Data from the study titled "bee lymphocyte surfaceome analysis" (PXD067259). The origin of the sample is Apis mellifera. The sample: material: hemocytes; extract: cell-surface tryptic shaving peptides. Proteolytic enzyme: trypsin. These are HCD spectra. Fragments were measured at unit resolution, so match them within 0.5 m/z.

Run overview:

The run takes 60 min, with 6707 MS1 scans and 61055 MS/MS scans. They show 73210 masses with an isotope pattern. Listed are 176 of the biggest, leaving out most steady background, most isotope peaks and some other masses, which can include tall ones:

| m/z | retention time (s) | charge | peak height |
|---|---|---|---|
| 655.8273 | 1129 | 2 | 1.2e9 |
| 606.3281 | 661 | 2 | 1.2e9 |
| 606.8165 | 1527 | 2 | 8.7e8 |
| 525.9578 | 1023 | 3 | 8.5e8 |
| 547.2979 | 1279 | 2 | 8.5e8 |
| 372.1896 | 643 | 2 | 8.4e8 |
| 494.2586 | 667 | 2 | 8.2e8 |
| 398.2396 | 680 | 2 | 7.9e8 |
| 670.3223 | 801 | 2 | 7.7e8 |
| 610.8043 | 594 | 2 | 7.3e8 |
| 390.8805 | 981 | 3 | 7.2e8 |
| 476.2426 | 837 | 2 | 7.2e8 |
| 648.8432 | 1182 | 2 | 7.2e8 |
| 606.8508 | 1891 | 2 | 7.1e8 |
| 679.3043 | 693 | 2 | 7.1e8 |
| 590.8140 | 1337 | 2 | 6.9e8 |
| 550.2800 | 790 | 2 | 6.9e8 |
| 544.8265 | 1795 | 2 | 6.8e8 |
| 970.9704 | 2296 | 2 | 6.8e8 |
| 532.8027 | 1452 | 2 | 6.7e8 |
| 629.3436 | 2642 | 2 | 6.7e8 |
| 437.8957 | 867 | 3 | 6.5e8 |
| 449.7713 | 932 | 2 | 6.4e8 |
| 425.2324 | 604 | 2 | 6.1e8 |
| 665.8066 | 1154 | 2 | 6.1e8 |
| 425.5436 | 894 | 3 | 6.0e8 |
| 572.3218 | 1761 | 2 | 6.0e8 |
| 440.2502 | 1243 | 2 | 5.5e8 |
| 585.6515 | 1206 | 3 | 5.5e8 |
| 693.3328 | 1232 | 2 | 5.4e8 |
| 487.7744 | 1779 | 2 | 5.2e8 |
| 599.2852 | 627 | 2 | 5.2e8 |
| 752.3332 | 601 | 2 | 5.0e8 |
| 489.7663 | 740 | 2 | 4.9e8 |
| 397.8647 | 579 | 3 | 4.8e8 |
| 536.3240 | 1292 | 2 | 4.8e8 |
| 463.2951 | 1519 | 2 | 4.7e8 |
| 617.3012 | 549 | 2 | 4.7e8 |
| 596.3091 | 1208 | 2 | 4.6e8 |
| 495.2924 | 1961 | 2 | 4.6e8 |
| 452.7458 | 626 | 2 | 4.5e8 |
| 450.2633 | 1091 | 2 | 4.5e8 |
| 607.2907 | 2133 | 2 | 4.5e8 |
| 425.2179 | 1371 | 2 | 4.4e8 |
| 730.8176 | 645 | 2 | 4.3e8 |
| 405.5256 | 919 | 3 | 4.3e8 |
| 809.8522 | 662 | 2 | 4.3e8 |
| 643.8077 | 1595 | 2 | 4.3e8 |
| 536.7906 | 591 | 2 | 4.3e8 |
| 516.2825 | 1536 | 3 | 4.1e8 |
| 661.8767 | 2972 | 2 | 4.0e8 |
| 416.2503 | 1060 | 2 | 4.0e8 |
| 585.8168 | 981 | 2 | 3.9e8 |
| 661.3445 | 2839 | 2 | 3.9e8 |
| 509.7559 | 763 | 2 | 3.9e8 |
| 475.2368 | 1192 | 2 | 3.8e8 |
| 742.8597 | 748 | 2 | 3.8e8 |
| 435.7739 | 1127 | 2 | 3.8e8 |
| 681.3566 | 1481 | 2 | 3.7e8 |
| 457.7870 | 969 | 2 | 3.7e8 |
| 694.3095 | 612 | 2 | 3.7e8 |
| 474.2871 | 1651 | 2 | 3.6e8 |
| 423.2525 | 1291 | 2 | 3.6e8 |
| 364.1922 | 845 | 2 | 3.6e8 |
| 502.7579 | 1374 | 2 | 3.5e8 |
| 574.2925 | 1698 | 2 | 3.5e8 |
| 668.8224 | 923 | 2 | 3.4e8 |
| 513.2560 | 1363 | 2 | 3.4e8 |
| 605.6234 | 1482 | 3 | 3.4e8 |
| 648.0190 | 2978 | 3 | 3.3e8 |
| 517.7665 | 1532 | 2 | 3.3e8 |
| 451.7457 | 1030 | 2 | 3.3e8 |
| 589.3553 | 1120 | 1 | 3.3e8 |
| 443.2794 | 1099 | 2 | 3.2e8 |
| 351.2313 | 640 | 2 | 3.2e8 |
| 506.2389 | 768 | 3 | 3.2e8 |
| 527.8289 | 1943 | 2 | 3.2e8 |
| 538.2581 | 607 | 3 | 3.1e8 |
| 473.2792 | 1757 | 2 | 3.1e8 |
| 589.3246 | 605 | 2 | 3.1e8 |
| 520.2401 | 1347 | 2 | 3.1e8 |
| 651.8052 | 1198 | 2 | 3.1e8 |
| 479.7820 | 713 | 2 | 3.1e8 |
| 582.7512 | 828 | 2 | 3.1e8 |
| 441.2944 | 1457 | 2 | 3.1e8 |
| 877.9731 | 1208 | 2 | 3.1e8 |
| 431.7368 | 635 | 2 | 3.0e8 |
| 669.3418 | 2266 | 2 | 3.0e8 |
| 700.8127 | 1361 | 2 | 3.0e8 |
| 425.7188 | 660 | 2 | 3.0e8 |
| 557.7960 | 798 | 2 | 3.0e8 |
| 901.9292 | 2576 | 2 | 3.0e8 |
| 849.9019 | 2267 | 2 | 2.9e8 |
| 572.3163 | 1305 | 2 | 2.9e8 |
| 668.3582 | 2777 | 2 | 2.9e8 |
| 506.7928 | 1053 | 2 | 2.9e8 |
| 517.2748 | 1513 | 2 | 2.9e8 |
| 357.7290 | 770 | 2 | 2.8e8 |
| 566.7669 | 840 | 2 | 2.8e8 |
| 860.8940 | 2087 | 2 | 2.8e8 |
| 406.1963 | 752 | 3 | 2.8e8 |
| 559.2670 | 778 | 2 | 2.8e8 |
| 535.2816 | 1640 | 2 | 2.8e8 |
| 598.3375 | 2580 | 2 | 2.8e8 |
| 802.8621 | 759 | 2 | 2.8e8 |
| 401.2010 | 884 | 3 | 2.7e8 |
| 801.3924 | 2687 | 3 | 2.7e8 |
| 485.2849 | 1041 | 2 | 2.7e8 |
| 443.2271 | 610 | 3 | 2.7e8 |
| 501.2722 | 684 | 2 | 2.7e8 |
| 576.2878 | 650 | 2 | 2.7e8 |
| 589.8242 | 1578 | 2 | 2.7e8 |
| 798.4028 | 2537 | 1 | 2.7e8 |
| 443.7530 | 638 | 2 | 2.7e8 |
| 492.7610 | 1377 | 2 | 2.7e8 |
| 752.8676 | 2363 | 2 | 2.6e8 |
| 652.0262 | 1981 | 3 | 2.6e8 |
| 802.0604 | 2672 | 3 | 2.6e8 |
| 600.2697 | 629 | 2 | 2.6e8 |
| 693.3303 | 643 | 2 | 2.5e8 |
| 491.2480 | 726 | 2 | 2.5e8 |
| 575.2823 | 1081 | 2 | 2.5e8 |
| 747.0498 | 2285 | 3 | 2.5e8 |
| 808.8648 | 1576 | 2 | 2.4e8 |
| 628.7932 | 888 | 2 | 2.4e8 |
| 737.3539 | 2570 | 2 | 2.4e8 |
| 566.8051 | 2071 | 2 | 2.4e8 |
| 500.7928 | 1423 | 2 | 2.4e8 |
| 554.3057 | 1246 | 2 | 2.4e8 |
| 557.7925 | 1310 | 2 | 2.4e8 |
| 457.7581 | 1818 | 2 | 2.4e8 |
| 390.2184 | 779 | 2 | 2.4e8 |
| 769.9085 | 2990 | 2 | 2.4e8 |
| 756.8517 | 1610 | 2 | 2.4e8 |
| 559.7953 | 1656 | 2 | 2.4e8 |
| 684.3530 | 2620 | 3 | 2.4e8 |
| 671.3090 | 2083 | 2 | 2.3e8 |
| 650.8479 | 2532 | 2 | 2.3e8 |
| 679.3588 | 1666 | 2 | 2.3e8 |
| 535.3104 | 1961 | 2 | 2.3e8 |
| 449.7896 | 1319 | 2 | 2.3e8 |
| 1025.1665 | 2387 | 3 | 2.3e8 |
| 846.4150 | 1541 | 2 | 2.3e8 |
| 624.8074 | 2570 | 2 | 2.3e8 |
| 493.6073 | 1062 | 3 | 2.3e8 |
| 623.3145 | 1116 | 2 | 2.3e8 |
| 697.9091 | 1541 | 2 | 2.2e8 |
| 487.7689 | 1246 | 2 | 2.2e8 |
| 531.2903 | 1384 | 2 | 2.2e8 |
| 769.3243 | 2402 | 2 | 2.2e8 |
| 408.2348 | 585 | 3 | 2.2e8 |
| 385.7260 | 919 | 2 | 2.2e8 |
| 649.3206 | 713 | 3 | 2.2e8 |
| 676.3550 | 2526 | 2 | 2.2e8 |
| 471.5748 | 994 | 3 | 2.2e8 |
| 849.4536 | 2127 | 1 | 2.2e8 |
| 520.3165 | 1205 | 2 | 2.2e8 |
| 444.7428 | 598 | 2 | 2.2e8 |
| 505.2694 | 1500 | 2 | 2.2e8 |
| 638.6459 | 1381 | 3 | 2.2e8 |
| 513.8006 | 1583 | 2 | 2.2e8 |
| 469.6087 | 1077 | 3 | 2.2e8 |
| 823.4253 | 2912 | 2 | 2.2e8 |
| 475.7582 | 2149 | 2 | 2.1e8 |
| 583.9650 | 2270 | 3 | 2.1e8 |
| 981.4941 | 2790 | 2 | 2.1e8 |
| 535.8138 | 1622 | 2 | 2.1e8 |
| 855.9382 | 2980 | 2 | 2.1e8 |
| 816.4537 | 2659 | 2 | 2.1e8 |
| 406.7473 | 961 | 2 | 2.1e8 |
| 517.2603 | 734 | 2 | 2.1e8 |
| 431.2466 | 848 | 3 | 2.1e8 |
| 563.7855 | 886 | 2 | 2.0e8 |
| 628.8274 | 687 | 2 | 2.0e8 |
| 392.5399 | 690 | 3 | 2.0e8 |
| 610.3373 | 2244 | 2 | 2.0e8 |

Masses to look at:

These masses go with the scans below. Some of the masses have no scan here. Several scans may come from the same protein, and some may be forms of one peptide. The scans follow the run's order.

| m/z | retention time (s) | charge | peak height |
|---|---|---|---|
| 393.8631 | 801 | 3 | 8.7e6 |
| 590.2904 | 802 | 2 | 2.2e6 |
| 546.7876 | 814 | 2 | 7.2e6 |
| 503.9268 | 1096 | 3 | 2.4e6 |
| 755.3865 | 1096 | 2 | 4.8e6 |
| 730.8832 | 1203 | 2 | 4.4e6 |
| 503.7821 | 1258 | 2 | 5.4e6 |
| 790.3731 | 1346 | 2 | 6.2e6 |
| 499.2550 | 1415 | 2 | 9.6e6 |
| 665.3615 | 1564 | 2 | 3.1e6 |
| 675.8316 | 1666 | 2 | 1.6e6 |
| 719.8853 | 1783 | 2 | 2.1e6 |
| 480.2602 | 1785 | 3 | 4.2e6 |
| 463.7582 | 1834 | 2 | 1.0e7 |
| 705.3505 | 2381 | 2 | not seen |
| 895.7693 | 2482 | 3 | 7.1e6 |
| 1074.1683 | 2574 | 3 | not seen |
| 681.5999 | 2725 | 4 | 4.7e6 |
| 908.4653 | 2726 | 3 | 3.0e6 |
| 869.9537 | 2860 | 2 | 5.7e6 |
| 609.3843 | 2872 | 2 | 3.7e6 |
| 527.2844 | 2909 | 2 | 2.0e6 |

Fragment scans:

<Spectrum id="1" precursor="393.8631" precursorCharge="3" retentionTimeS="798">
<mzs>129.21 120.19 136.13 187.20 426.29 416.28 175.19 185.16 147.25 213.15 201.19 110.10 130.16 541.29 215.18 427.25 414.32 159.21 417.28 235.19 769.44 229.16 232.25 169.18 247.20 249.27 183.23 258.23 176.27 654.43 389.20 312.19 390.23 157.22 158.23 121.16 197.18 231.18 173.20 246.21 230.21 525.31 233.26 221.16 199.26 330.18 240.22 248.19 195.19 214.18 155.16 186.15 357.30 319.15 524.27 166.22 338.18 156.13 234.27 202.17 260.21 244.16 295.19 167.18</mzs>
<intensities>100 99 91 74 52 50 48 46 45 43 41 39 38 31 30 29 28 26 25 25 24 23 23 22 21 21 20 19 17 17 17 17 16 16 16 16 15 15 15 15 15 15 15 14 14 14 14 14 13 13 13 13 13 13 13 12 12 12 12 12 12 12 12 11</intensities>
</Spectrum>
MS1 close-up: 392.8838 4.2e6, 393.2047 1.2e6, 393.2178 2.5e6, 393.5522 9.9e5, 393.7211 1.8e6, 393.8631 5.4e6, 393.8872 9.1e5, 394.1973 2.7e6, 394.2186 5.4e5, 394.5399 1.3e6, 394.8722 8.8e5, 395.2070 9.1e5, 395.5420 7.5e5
Putative peptide: VPDVDIDGHGR
Estimated probability: 99%
Lower-ranked matches: none found
From: Sex-regulated protein janus-A (100576467, A0A7M7G9V0)
Marked peaks: {"y(1)": 175.19, "y(2)": 232.25, "y(3)^2": 185.16, "y(4)": 426.29, "y(5)": 541.29, "y(6)": 654.43, "y(7)": 769.44, "b(2)": 197.18, "b(3)": 312.19, "y(2)-NH3": 215.18, "a(2)": 169.18, "imm. H": 110.10}

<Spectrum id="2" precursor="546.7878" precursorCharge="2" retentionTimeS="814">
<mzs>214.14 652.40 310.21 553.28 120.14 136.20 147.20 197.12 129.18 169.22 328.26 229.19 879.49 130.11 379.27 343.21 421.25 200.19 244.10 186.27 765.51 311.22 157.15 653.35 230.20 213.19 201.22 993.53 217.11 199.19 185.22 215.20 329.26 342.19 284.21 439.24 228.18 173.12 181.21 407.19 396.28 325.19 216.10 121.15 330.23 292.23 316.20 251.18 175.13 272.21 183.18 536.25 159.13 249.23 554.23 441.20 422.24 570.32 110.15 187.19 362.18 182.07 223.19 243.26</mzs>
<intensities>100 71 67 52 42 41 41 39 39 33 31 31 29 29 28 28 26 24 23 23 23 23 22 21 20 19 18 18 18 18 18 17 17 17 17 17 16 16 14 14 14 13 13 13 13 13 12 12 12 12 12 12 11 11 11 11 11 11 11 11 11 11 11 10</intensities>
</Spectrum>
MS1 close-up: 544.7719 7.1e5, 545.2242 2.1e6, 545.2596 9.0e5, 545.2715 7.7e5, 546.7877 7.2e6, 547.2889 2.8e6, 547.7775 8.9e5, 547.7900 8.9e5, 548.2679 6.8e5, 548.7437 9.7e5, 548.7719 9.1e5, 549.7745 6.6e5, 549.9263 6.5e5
Putative peptide: VNNIVNEYK
Estimated probability: 99%
Lower-ranked matches: none found
From: P21-activated protein kinase-interacting protein 1-like (LOC411845, A0A7M7MP86)
Marked peaks: {"y(1)": 147.20, "y(2)": 310.21, "y(3)": 439.24, "y(4)": 553.28, "y(5)": 652.40, "y(7)": 879.49, "y(8)": 993.53, "b(2)": 214.14, "b(3)": 328.26, "b(4)": 441.20, "y(1)-H2O": 129.18, "y(2)-H2O": 292.23, "y(3)-H2O": 421.25, "y(4)-NH3": 536.25, "b(2)-NH3": 197.12, "a(2)": 186.27, "y(6) or b(7)-H2O": 765.51, "imm. Y": 136.20, "y(4)+i": 554.23, "y(5)+i": 653.35}

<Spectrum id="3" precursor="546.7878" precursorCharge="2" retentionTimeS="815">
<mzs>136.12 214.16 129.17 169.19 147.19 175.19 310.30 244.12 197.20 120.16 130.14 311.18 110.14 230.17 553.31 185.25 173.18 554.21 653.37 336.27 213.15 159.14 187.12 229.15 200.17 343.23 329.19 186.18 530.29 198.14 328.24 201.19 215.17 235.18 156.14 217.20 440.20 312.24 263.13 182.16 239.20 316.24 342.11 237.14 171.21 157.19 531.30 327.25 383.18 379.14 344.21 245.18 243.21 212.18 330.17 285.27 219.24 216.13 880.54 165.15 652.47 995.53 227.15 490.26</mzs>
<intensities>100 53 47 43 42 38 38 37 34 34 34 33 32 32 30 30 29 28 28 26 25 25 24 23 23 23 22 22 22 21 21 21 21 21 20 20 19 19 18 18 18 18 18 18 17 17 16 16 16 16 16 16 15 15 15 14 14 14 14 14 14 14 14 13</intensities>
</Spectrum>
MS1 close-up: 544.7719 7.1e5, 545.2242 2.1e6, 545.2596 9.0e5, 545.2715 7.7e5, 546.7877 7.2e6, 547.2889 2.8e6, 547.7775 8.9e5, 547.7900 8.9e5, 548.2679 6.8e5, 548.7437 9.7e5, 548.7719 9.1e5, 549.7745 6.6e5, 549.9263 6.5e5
Same precursor as scan 2 and at about the same time. The peaks in common include that scan's b(2), b(3), y(1), y(2), y(4) and y(5).
Putative peptide: VNNIVNEYK
Estimated probability: 99%
Lower-ranked matches: none found
From: P21-activated protein kinase-interacting protein 1-like (LOC411845, A0A7M7MP86)
Marked peaks: {"y(1)": 147.19, "y(2)": 310.30, "y(4)": 553.31, "y(5)": 652.47, "b(2)": 214.16, "b(3)": 328.24, "y(1)-H2O": 129.17, "b(2)-NH3": 197.20, "imm. Y": 136.12}

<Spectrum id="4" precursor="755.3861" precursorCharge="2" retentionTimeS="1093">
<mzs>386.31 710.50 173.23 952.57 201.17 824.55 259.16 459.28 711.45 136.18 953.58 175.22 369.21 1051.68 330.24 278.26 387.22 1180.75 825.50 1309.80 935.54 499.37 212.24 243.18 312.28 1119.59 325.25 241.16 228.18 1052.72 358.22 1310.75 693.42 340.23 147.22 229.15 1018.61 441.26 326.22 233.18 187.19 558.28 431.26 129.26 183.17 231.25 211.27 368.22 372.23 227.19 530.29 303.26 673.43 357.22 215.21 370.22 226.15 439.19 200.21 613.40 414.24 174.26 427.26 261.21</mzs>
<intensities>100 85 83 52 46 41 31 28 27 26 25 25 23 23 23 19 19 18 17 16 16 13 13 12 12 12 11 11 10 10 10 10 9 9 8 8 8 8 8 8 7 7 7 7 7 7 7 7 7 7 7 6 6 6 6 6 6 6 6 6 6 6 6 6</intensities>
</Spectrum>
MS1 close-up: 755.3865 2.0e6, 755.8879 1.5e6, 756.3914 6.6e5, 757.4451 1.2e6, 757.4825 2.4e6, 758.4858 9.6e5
Putative peptide: SIEEVQNPNIPNR
Estimated probability: 99%
Lower-ranked matches: none found
From: P21-activated protein kinase-interacting protein 1-like (LOC411845, A0A7M7MP86)
Marked peaks: {"y(1)": 175.22, "y(3)": 386.31, "y(4)": 499.37, "y(5)": 613.40, "y(6)": 710.50, "y(7)": 824.55, "y(8)": 952.57, "y(9)": 1051.68, "y(10)": 1180.75, "y(11)": 1309.80, "b(2)": 201.17, "b(3)": 330.24, "b(4)": 459.28, "b(5)": 558.28, "y(3)-H2O": 368.22, "y(3)-NH3": 369.21, "y(6)-NH3": 693.42, "y(8)-NH3": 935.54, "b(2)-H2O": 183.17, "b(3)-H2O": 312.28, "b(4)-H2O": 441.26, "a(2)": 173.23, "a(4)": 431.26, "a(5)": 530.29, "y(3)-NH3+i": 370.22, "y(3)+i": 387.22, "y(6)+i": 711.45, "y(7)+i": 825.50, "y(8)+i": 953.58, "y(9)+i": 1052.72, "y(11)+i": 1310.75}

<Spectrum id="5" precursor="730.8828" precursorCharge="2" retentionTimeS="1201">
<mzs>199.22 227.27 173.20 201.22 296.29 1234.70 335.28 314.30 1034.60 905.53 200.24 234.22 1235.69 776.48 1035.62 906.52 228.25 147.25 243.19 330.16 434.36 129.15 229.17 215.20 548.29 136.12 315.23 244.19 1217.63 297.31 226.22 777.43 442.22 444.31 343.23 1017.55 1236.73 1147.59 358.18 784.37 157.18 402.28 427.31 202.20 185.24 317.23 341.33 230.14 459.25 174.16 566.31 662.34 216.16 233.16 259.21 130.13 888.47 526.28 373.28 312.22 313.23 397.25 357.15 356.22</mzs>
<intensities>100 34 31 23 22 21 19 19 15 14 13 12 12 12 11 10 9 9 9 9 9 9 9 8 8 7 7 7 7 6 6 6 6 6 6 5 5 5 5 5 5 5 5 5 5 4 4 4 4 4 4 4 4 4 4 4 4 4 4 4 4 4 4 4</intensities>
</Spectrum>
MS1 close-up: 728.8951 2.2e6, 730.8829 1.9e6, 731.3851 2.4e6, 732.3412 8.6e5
Putative peptide: LISLEENNNVTSK
Estimated probability: 99%
Lower-ranked matches: none found
From: P21-activated protein kinase-interacting protein 1-like (LOC411845, A0A7M7MP86)
Marked peaks: {"y(1)": 147.25, "y(2)": 234.22, "y(3)": 335.28, "y(4)": 434.36, "y(5)": 548.29, "y(6)": 662.34, "y(7)": 776.48, "y(8)": 905.53, "y(9)": 1034.60, "y(10)": 1147.59, "y(11)": 1234.70, "b(2)": 227.27, "b(3)": 314.30, "b(4)": 427.31, "y(1)-H2O": 129.15, "y(3)-H2O": 317.23, "y(8)-NH3": 888.47, "y(9)-NH3": 1017.55, "y(11)-NH3": 1217.63, "b(3)-H2O": 296.29, "a(2)": 199.22, "y(7)+i": 777.43, "y(8)+i": 906.52, "y(9)+i": 1035.62, "y(11)+i": 1235.69}

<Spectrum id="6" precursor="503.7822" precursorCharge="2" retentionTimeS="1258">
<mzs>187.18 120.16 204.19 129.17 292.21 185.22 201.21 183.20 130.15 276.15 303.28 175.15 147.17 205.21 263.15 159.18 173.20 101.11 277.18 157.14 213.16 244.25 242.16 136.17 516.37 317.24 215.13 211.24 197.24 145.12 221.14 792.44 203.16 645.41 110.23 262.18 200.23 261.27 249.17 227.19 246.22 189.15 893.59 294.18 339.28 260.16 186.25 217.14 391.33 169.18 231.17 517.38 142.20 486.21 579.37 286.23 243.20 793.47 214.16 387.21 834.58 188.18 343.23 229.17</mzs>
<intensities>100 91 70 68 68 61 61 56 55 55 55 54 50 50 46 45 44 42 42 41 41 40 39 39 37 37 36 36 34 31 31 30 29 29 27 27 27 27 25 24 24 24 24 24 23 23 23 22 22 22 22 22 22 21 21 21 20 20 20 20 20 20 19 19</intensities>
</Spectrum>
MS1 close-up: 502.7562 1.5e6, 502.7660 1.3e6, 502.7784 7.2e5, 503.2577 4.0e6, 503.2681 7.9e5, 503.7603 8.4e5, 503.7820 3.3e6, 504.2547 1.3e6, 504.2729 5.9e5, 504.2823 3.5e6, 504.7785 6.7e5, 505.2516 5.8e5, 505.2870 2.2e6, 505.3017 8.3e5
Putative peptide: ITFEGGVVGK
Estimated probability: 99%
Lower-ranked matches: none found
From: Uncharacterized protein LOC410600 isoform X1 (LOC410600, A0A7M7IIX0)
Marked peaks: {"y(1)": 147.17, "y(2)": 204.19, "y(3)": 303.28, "y(6)": 516.37, "y(7)": 645.41, "y(8)": 792.44, "y(9)": 893.59, "b(2)": 215.13, "y(1)-H2O": 129.17, "y(3)-NH3": 286.23, "b(2)-H2O": 197.24, "a(2)": 187.18, "imm. F": 120.16, "y(8)+i": 793.47}

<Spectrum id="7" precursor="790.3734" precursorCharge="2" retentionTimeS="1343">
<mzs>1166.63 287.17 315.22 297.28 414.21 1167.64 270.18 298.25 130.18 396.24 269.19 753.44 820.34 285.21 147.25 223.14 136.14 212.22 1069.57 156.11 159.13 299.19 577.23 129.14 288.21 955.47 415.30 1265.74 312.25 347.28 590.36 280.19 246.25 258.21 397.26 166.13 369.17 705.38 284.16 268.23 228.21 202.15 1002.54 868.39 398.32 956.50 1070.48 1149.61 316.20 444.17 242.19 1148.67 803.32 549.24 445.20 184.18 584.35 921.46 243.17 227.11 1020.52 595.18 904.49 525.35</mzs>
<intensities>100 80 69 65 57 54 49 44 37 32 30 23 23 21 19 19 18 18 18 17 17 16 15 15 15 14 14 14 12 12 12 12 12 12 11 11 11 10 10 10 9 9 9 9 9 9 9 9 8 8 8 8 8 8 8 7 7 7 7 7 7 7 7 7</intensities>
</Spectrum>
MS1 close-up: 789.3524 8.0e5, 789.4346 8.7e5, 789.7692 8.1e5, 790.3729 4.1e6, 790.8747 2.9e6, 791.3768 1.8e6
Putative peptide: QWVPNSDYQDTVK
Estimated probability: 99%
Lower-ranked matches: none found
From: Transmembrane emp24 domain-containing protein 5 (409976, A0A7M7TF05)
Marked peaks: {"y(1)": 147.25, "y(2)": 246.25, "y(3)": 347.28, "y(5)": 590.36, "y(6)": 753.44, "y(7)": 868.39, "y(8)": 955.47, "y(9)": 1069.57, "y(10)": 1166.63, "y(11)": 1265.74, "b(2)": 315.22, "b(3)": 414.21, "y(1)-H2O": 129.14, "y(1)-NH3": 130.18, "y(2)-H2O": 228.21, "y(10)-NH3": 1149.61, "b(2)-H2O": 297.28, "b(3)-H2O": 396.24, "a(2)": 287.17, "imm. Y": 136.14, "imm. W": 159.13, "b(3)+i": 415.30, "y(8)+i": 956.50, "y(9)+i": 1070.48, "y(10)+i": 1167.64}

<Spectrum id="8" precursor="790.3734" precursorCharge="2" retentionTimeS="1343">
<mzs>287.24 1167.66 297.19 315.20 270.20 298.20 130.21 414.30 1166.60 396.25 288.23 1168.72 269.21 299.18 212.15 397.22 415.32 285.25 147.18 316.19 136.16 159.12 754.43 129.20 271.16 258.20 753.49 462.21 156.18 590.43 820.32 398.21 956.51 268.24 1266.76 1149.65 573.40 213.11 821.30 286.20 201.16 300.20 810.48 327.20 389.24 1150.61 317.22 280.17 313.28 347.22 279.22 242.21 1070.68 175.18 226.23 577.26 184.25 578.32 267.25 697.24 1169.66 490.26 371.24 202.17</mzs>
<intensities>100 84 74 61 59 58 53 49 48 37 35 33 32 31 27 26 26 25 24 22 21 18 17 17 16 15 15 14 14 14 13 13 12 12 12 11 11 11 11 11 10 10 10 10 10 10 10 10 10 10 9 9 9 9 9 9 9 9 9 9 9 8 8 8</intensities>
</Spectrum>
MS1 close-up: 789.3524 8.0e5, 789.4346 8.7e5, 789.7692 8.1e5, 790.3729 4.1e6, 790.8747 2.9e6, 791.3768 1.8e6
The same precursor as scan 7 and at about the same time. The peaks in common include that scan's b(2), b(3), y(1), y(3), y(5), y(6) and y(10).
Putative peptide: QWVPNSDYQDTVK
Estimated probability: 99%
Lower-ranked matches: none found
From: Transmembrane emp24 domain-containing protein 5 (409976, A0A7M7TF05)
Marked peaks: {"y(1)": 147.18, "y(3)": 347.22, "y(4)": 462.21, "y(5)": 590.43, "y(6)": 753.49, "y(10)": 1166.60, "b(2)": 315.20, "b(3)": 414.30, "y(1)-H2O": 129.20, "y(5)-NH3": 573.40, "y(10)-NH3": 1149.65, "b(2)-H2O": 297.19, "b(3)-H2O": 396.25, "b(7)-NH3": 810.48, "a(2)": 287.24, "imm. Y": 136.16, "imm. W": 159.12, "y(10)-NH3+i": 1150.61}

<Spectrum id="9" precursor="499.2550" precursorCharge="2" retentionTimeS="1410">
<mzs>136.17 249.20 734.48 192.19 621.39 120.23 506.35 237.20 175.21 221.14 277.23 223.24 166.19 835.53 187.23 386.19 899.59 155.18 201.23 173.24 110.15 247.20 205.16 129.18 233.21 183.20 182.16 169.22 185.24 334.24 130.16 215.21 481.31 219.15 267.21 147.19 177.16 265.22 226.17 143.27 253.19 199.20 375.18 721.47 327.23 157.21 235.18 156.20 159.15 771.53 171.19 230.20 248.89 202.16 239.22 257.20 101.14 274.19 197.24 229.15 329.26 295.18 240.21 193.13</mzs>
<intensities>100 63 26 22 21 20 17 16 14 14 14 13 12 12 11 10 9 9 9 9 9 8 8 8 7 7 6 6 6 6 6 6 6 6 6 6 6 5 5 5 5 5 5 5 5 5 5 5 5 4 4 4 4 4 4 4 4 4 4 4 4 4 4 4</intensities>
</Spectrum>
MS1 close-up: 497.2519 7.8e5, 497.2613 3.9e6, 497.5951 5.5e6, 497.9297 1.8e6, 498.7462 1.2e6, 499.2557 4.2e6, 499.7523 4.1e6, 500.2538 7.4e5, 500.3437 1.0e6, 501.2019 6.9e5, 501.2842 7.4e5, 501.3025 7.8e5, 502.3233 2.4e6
Putative peptide: not identified

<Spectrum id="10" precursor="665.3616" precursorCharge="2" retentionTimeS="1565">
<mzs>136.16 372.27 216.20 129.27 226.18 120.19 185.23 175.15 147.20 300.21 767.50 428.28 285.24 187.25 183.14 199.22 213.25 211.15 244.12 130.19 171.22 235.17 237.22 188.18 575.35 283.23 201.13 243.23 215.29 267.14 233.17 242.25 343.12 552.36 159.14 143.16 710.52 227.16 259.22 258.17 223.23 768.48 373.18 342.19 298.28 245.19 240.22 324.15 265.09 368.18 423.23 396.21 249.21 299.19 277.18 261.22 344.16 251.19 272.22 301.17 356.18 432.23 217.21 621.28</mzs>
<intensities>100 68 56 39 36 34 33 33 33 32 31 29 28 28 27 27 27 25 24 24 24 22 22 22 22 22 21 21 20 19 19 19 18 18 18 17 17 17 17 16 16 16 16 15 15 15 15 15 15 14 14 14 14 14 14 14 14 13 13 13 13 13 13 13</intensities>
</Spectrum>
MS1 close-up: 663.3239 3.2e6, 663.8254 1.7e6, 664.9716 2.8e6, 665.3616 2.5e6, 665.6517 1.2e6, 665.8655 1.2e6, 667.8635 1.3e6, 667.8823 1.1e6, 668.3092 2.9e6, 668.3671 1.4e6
Putative peptide: NTSFIGPQLPQK
Estimated probability: 90%
Lower-ranked matches: none found
From: Ubiquitin carboxyl-terminal hydrolase (724537, A0A7M7M4D6)
Marked peaks: {"y(1)": 147.20, "y(3)": 372.27, "y(6)": 710.52, "y(7)": 767.50, "b(2)": 216.20, "y(2)-NH3": 258.17, "b(2)-NH3": 199.22, "b(3)-H2O": 285.24, "b(4)-H2O": 432.23, "imm. F": 120.19, "y(3)+i": 373.18, "y(7)+i": 768.48}

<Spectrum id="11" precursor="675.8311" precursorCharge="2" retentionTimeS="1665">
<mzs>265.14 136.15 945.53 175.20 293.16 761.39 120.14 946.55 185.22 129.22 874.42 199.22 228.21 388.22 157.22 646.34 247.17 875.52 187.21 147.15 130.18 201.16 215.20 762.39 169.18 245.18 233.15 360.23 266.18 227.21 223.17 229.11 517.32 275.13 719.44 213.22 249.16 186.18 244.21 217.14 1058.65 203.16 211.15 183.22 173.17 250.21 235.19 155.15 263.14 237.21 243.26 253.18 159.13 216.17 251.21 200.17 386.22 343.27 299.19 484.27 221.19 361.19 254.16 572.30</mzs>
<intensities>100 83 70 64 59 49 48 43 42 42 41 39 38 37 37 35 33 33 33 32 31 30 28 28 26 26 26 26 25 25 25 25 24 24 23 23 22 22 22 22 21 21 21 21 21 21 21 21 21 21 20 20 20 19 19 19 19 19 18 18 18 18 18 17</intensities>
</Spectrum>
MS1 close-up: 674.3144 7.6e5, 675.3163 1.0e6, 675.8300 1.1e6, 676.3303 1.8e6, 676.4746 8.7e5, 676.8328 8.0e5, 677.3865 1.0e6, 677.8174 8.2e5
Putative peptide: EYIALDENLDR
Estimated probability: 99%
Lower-ranked matches: none found
From: Uncharacterized protein LOC410600 isoform X1 (LOC410600, A0A7M7IIX0)
Marked peaks: {"y(1)": 175.20, "y(4)": 517.32, "y(5)": 646.34, "y(6)": 761.39, "y(7)": 874.42, "y(8)": 945.53, "y(9)": 1058.65, "b(2)": 293.16, "y(1)-H2O": 157.22, "y(3)-NH3": 386.22, "b(2)-H2O": 275.13, "b(3)-H2O": 388.22, "b(5)-H2O": 572.30, "a(2)": 265.14, "imm. Y": 136.15, "y(6)+i": 762.39, "y(8)+i": 946.55}

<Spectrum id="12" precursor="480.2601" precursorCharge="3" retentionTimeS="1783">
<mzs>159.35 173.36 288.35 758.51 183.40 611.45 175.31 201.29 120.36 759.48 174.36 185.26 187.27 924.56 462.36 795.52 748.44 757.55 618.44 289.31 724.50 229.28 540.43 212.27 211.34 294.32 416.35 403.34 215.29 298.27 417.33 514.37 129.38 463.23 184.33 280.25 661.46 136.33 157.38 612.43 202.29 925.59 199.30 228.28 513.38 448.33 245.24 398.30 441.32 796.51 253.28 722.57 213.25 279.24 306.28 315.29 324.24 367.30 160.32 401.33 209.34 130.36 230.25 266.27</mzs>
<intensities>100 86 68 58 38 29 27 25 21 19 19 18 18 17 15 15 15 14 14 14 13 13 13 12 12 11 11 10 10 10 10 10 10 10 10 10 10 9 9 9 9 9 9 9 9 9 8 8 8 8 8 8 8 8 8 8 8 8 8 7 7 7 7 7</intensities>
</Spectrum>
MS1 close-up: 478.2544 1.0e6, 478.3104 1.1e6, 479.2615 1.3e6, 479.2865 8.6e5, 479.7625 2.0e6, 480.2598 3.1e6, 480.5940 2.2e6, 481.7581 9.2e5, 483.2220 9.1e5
Putative peptide: SVQTVEAIAHDIR
Estimated probability: 99%
Lower-ranked matches: none found
From: P21-activated protein kinase-interacting protein 1-like (LOC411845, A0A7M7MP86)
Marked peaks: {"y(1)": 175.31, "y(2)": 288.35, "y(3)": 403.34, "y(4)": 540.43, "y(5)": 611.45, "y(5)^2": 306.28, "y(6)": 724.50, "y(7)": 795.52, "y(7)^3": 266.27, "y(8)": 924.56, "b(2)": 187.27, "b(3)": 315.29, "b(4)": 416.35, "b(3)-NH3": 298.27, "b(9)-H2O^2": 441.32, "a(2)": 159.35, "y(7)^2 or b(4)-H2O": 398.30, "y(5)+i": 612.43, "y(7)+i": 796.51, "y(8)+i": 925.59}

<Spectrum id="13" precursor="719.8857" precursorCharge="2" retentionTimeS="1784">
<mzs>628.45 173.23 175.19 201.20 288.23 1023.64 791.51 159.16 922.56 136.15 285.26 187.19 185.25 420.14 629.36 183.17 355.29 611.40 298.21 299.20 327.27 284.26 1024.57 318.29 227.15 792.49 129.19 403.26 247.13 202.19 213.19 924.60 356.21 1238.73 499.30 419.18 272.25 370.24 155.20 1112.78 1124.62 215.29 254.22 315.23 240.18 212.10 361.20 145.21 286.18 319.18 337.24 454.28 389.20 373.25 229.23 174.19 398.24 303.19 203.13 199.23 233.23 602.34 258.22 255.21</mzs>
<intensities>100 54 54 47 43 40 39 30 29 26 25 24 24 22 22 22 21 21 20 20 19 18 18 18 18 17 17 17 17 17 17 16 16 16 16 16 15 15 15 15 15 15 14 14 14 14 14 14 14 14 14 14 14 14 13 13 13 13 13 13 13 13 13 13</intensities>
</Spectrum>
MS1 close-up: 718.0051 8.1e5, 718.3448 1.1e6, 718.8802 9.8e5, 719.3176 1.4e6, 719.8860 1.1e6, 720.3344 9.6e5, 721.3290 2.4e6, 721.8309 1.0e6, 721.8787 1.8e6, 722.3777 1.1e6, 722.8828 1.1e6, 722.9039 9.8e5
The same neutral mass as scan 12, at another charge and at about the same time. Shared peaks include scan 12's b(2), b(3), y(1), y(2), y(3), y(5) and y(8).
Putative peptide: SVQTVEAIAHDIR
Estimated probability: 99%
Lower-ranked matches: none found
From: P21-activated protein kinase-interacting protein 1-like (LOC411845, A0A7M7MP86)
Marked peaks: {"y(1)": 175.19, "y(2)": 288.23, "y(3)": 403.26, "y(5)": 611.40, "y(8)": 924.60, "y(9)": 1023.64, "y(10)": 1124.62, "b(2)": 187.19, "b(3)": 315.23, "b(3)-NH3": 298.21, "b(4)-H2O": 398.24, "a(2)": 159.16, "y(9)+i": 1024.57}

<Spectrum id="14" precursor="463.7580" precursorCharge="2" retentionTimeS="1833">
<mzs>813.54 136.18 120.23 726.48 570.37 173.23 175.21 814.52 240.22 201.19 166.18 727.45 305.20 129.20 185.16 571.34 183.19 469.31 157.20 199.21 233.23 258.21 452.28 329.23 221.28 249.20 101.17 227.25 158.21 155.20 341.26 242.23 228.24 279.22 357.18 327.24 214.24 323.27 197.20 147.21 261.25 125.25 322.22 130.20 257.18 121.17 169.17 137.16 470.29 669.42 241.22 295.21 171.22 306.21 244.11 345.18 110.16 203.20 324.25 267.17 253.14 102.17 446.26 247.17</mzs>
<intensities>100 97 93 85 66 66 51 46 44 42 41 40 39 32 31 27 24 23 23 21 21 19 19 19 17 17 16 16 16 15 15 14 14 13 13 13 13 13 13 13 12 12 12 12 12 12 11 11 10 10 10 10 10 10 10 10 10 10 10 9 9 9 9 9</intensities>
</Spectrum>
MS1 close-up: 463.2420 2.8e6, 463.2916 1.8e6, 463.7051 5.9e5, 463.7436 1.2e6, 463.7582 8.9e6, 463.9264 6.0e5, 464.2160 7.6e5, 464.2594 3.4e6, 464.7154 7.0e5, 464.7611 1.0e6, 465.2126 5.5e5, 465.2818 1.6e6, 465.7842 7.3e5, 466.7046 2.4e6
Putative peptide: LSGVTFFR
Estimated probability: 99%
Lower-ranked matches: none found
From: Cytochrome b-c1 complex subunit 8 (726747, A0A7M7G0C0)
Marked peaks: {"y(1)": 175.21, "y(2)": 322.22, "y(3)": 469.31, "y(4)": 570.37, "y(5)": 669.42, "y(6)": 726.48, "y(7)": 813.54, "b(2)": 201.19, "b(3)": 258.21, "b(4)": 357.18, "y(1)-H2O": 157.20, "y(2)-NH3": 305.20, "y(3)-NH3": 452.28, "b(2)-H2O": 183.19, "b(3)-H2O": 240.22, "a(2)": 173.23, "imm. F": 120.23, "y(4)+i": 571.34, "y(6)+i": 727.45, "y(7)+i": 814.52}

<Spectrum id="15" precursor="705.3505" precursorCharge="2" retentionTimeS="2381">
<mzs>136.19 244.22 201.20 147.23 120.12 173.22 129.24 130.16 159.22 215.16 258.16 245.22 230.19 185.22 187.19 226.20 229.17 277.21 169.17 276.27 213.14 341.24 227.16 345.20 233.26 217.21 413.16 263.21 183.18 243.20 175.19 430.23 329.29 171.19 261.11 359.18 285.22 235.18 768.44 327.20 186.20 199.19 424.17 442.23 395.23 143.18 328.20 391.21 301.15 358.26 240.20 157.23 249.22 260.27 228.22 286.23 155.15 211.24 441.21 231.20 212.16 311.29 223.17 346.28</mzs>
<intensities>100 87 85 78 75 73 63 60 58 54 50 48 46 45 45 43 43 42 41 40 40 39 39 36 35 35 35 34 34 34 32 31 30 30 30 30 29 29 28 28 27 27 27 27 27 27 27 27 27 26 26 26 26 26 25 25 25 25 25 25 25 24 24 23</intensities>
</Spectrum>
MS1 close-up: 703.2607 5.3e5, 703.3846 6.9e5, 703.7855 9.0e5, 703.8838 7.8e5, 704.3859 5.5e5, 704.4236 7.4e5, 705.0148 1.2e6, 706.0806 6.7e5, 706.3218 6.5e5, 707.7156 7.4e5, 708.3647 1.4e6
Putative peptide: AENDVIFEFTPK
Estimated probability: 99%
Lower-ranked matches: none found
From: P21-activated protein kinase-interacting protein 1-like (LOC411845, A0A7M7MP86)
Marked peaks: {"y(1)": 147.23, "y(2)": 244.22, "y(3)": 345.20, "y(6)": 768.44, "b(2)": 201.20, "b(4)": 430.23, "y(1)-H2O": 129.24, "y(2)-H2O": 226.20, "y(3)-H2O": 327.20, "b(2)-H2O": 183.18, "b(4)-NH3": 413.16, "a(2)": 173.22, "imm. F": 120.12}

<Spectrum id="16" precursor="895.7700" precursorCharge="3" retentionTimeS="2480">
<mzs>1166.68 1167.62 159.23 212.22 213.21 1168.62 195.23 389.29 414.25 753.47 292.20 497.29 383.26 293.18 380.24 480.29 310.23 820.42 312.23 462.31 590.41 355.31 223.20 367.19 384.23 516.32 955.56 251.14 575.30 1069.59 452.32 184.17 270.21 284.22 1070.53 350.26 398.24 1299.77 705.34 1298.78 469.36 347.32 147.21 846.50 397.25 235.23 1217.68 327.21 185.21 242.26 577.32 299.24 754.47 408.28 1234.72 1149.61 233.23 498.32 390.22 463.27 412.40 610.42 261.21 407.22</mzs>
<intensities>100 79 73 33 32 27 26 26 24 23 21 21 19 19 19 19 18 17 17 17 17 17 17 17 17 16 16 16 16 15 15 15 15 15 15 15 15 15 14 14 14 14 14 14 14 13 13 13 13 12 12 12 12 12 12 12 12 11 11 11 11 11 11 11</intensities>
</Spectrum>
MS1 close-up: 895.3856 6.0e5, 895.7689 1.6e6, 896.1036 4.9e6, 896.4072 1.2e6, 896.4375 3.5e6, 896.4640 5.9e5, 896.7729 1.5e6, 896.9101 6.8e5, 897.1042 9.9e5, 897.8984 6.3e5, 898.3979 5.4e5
Relative to scan 7, the neutral mass is about 1105.56 Da heavier. Recurring here: scan 7's y(1), y(3), y(5), y(6), y(8), y(9) and y(10).
Putative peptide: NPDGIIVHPYQWVPNSDYQDTVK
Estimated probability: 99%
Lower-ranked matches: none found
From: Transmembrane emp24 domain-containing protein 5 (409976, A0A7M7TF05)
Marked peaks: {"y(1)": 147.21, "y(3)": 347.32, "y(4)": 462.31, "y(5)": 590.41, "y(6)": 753.47, "y(8)": 955.56, "y(9)": 1069.59, "y(10)": 1166.68, "b(2)": 212.22, "b(3)": 327.21, "b(5)": 497.29, "b(6)": 610.42, "b(8)": 846.50, "b(11)": 1234.72, "y(10)-NH3": 1149.61, "b(3)-NH3": 310.23, "b(4)-NH3": 367.19, "b(5)-NH3": 480.29, "a(2)": 184.17, "a(3)": 299.24, "a(5)": 469.36, "imm. W": 159.23, "y(6)+i": 754.47, "y(10)+i": 1167.62}

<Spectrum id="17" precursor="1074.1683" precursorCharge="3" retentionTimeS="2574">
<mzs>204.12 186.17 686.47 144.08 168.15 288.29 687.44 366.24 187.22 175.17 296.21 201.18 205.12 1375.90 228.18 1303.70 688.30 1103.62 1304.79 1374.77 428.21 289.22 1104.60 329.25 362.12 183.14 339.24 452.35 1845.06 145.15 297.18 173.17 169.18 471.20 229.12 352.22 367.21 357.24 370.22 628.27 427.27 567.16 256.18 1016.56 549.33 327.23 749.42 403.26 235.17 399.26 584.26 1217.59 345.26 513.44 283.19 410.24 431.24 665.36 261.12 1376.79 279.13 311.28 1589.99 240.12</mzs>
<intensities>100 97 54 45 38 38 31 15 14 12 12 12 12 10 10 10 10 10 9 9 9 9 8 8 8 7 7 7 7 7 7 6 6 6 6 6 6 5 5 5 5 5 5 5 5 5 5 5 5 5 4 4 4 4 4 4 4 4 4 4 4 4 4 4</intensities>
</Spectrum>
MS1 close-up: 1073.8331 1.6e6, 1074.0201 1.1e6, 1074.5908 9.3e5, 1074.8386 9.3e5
Putative peptide: no peptide assigned

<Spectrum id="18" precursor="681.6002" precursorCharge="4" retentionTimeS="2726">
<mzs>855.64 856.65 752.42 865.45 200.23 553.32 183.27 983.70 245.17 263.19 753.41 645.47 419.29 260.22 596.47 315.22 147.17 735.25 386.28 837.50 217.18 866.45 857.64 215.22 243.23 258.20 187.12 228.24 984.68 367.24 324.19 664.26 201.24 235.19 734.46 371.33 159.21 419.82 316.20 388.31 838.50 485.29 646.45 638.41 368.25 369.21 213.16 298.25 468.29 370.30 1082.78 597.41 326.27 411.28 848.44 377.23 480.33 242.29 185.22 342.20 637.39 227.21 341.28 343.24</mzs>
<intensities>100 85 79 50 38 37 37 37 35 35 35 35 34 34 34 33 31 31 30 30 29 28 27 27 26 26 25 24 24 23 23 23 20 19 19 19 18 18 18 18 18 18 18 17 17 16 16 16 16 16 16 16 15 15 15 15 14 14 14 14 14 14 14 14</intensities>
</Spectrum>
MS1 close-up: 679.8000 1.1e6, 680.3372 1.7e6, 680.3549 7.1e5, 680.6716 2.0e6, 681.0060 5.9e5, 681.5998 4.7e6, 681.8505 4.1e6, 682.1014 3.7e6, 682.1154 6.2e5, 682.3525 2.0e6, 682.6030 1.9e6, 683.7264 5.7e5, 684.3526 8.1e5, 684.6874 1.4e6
Putative peptide: AQWHNDIFDEAGEQVKPISGLQLK
Estimated probability: 99%
Lower-ranked matches: none found
From: Sex-regulated protein janus-A (100576467, A0A7M7G9V0)
Marked peaks: {"y(1)": 147.17, "y(2)": 260.22, "y(3)": 388.31, "y(6)": 645.47, "y(8)": 855.64, "y(9)": 983.70, "y(10)": 1082.78, "b(2)": 200.23, "b(3)": 386.28, "b(5)": 637.39, "b(6)": 752.42, "b(7)": 865.45, "y(2)-H2O": 242.29, "y(2)-NH3": 243.23, "y(3)-NH3": 371.33, "b(7)-NH3": 848.44, "imm. W": 159.21, "y(6)+i": 646.45, "b(6)+i": 753.41, "b(7)+i": 866.45, "y(9)+i": 984.68}

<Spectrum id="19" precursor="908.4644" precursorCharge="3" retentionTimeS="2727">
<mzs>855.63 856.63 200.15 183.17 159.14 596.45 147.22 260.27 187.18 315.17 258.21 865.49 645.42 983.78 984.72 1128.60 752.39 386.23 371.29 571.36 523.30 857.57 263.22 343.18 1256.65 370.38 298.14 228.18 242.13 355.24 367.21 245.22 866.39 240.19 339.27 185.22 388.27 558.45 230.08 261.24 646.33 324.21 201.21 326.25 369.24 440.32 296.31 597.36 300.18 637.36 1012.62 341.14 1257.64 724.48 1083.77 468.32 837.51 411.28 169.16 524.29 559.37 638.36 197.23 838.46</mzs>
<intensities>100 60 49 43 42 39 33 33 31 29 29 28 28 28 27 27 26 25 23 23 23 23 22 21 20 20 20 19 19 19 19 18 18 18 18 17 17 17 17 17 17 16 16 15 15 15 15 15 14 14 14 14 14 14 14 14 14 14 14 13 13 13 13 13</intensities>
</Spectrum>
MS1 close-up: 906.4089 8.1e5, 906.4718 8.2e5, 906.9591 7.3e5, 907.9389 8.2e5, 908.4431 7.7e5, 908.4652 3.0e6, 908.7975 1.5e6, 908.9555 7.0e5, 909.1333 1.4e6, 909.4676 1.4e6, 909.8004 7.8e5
Same neutral mass as scan 18, at another charge and at about the same time. Recurring here: that scan's b(5), b(6), b(7), y(1), y(2), y(3), y(6) and y(8).
Putative peptide: AQWHNDIFDEAGEQVKPISGLQLK
Estimated probability: 99%
Lower-ranked matches: none found
From: Sex-regulated protein janus-A (100576467, A0A7M7G9V0)
Marked peaks: {"y(1)": 147.22, "y(2)": 260.27, "y(3)": 388.27, "y(5)": 558.45, "y(6)": 645.42, "y(8)": 855.63, "b(2)": 200.15, "b(3)": 386.23, "b(4)": 523.30, "b(5)": 637.36, "b(6)": 752.39, "b(7)": 865.49, "b(8)": 1012.62, "b(10)": 1256.65, "b(19)^2": 1083.77, "y(3)-NH3": 371.29, "b(2)-NH3": 183.17, "b(3)-NH3": 369.24, "a(7) or y(8)-H2O": 837.51, "y(9) or b(17)^2": 983.78, "imm. W": 159.14, "b(7)+i": 866.39, "b(10)+i": 1257.64}

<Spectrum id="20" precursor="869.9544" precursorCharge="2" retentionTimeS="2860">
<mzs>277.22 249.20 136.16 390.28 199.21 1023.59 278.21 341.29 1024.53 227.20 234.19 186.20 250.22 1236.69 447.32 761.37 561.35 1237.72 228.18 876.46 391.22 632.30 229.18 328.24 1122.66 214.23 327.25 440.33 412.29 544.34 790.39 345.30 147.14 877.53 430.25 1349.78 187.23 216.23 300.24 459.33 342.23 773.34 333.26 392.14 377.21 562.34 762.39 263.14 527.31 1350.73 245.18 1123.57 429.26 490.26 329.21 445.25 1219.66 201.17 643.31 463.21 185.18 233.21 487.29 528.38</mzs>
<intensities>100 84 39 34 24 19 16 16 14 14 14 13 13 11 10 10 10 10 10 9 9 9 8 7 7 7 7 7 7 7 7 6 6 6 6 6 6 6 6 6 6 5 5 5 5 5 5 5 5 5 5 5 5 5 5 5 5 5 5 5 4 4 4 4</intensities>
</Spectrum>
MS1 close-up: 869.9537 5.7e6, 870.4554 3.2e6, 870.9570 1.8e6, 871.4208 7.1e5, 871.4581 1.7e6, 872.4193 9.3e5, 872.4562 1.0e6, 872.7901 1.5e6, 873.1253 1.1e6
Putative peptide: YILINVFDEANNVSK
Estimated probability: 99%
Lower-ranked matches: none found
From: Sex-regulated protein janus-A (100576467, A0A7M7G9V0)
Marked peaks: {"y(1)": 147.14, "y(2)": 234.19, "y(3)": 333.26, "y(4)": 447.32, "y(5)": 561.35, "y(6)": 632.30, "y(7)": 761.37, "y(8)": 876.46, "y(9)": 1023.59, "y(10)": 1122.66, "y(11)": 1236.69, "y(12)": 1349.78, "b(2)": 277.22, "b(3)": 390.28, "y(2)-H2O": 216.23, "y(4)-H2O": 429.26, "y(5)-NH3": 544.34, "y(11)-NH3": 1219.66, "a(2)": 249.20, "b(3)+i": 391.22, "y(7)+i": 762.39, "y(8)+i": 877.53, "y(9)+i": 1024.53, "y(10)+i": 1123.57, "y(11)+i": 1237.72, "y(12)+i": 1350.73}

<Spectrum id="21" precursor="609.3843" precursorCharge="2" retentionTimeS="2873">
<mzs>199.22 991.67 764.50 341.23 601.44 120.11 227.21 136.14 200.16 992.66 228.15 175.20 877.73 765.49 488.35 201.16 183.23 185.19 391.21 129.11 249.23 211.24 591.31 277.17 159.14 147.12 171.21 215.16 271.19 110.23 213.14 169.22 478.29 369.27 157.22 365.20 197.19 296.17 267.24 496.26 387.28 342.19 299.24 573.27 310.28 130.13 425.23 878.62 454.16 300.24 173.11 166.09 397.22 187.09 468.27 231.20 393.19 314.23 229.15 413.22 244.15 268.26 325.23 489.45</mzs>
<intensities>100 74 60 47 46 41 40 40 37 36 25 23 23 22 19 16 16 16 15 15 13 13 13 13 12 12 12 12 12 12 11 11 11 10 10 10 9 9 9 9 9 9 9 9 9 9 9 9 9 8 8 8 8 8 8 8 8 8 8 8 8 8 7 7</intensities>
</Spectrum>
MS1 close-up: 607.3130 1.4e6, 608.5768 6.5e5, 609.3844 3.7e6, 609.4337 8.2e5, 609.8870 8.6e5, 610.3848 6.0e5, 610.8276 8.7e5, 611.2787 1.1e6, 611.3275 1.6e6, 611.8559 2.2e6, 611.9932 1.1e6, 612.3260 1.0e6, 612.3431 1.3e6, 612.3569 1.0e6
Putative peptide: LINLYITVIR
Estimated probability: 99%
Lower-ranked matches: none found
From: Transmembrane emp24 domain-containing protein 5 (409976, A0A7M7TF05)
Marked peaks: {"y(1)": 175.20, "y(3)": 387.28, "y(4)": 488.35, "y(5)": 601.44, "y(6)": 764.50, "y(7)": 877.73, "y(8)": 991.67, "b(2)": 227.21, "b(3)": 341.23, "y(1)-H2O": 157.22, "y(2)-NH3": 271.19, "y(3)-H2O": 369.27, "a(2)": 199.22, "imm. Y": 136.14, "y(4)+i": 489.45, "y(6)+i": 765.49, "y(7)+i": 878.62, "y(8)+i": 992.66}

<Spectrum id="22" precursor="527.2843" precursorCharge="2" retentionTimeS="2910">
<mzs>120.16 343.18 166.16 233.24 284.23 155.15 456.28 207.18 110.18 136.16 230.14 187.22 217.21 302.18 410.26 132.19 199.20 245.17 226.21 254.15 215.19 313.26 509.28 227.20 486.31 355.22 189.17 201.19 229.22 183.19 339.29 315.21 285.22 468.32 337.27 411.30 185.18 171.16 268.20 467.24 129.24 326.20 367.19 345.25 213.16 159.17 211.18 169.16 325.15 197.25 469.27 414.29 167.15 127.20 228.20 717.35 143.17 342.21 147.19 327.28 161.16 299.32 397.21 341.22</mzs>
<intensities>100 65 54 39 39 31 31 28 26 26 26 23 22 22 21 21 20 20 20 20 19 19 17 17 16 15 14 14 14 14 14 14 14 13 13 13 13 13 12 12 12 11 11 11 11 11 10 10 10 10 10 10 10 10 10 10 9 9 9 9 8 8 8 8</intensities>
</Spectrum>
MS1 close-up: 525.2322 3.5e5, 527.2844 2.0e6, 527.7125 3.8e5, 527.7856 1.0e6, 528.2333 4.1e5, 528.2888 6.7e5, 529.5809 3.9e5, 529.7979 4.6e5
Putative peptide: STILTAGPFF
Estimated probability: 99%
Lower-ranked matches: none found
From: Cytochrome b-c1 complex subunit 8 (726747, A0A7M7G0C0)
Marked peaks: {"y(1)": 166.16, "y(2)": 313.26, "y(3)": 410.26, "y(4)": 467.24, "b(2)": 189.17, "b(3)": 302.18, "b(2)-H2O": 171.16, "b(3)-H2O": 284.23, "b(4)-H2O": 397.21, "a(2)": 161.16, "imm. F": 120.16}

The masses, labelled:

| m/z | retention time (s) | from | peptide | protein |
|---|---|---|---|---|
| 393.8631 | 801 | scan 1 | VPDVDIDGHGR | Sex-regulated protein janus-A (A0A7M7G9V0) |
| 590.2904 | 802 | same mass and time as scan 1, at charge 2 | VPDVDIDGHGR | Sex-regulated protein janus-A (A0A7M7G9V0) |
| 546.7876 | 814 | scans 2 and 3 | VNNIVNEYK | P21-activated protein kinase-interacting protein 1-like (A0A7M7MP86) |
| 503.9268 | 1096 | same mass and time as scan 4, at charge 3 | SIEEVQNPNIPNR | P21-activated protein kinase-interacting protein 1-like (A0A7M7MP86) |
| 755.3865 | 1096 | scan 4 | SIEEVQNPNIPNR | P21-activated protein kinase-interacting protein 1-like (A0A7M7MP86) |
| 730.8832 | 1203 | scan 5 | LISLEENNNVTSK | P21-activated protein kinase-interacting protein 1-like (A0A7M7MP86) |
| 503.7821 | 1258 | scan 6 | ITFEGGVVGK | Uncharacterized protein LOC410600 isoform X1 (A0A7M7IIX0) |
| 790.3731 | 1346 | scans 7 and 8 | QWVPNSDYQDTVK | Transmembrane emp24 domain-containing protein 5 (A0A7M7TF05) |
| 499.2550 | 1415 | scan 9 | unknown | - |
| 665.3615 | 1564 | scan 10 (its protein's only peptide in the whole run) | NTSFIGPQLPQK | Ubiquitin carboxyl-terminal hydrolase (A0A7M7M4D6) (rests on one peptide) |
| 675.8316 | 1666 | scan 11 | EYIALDENLDR | Uncharacterized protein LOC410600 isoform X1 (A0A7M7IIX0) |
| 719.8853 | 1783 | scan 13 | SVQTVEAIAHDIR | P21-activated protein kinase-interacting protein 1-like (A0A7M7MP86) |
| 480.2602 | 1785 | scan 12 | SVQTVEAIAHDIR | P21-activated protein kinase-interacting protein 1-like (A0A7M7MP86) |
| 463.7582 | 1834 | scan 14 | LSGVTFFR | Cytochrome b-c1 complex subunit 8 (A0A7M7G0C0) |
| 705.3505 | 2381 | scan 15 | AENDVIFEFTPK | P21-activated protein kinase-interacting protein 1-like (A0A7M7MP86) |
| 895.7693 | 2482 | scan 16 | NPDGIIVHPYQWVPNSDYQDTVK | Transmembrane emp24 domain-containing protein 5 (A0A7M7TF05) |
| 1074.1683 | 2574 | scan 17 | unknown | - |
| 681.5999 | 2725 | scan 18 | AQWHNDIFDEAGEQVKPISGLQLK | Sex-regulated protein janus-A (A0A7M7G9V0) |
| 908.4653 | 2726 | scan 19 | AQWHNDIFDEAGEQVKPISGLQLK | Sex-regulated protein janus-A (A0A7M7G9V0) |
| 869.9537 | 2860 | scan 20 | YILINVFDEANNVSK | Sex-regulated protein janus-A (A0A7M7G9V0) |
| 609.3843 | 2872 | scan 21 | LINLYITVIR | Transmembrane emp24 domain-containing protein 5 (A0A7M7TF05) |
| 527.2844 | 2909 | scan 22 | STILTAGPFF | Cytochrome b-c1 complex subunit 8 (A0A7M7G0C0) |

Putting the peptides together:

- Scans 1, 18, 19 and 20: 3 peptides of Sex-regulated protein janus-A (100576467, A0A7M7G9V0). These scans cover residues 40-50, 53-67 and 76-99 of its 152 residues.
- Scans 2, 3, 4, 5, 12, 13 and 15: 5 peptides of P21-activated protein kinase-interacting protein 1-like (LOC411845, A0A7M7MP86). These scans cover residues 21-29, 243-255, 368-380, 392-403 and 437-449 of its 508 residues.
- Scans 6 and 11: 2 peptides of Uncharacterized protein LOC410600 isoform X1 (LOC410600, A0A7M7IIX0). These scans cover residues 241-251 and 324-333 of its 1642 residues.
- Scans 7, 8, 16 and 21: 3 peptides of Transmembrane emp24 domain-containing protein 5 (409976, A0A7M7TF05). These scans cover residues 78-100 and 120-129 of its 227 residues.
- Scans 14 and 22: 2 peptides of Cytochrome b-c1 complex subunit 8 (726747, A0A7M7G0C0). These scans cover residues 11-18 and 43-52 of its 81 residues.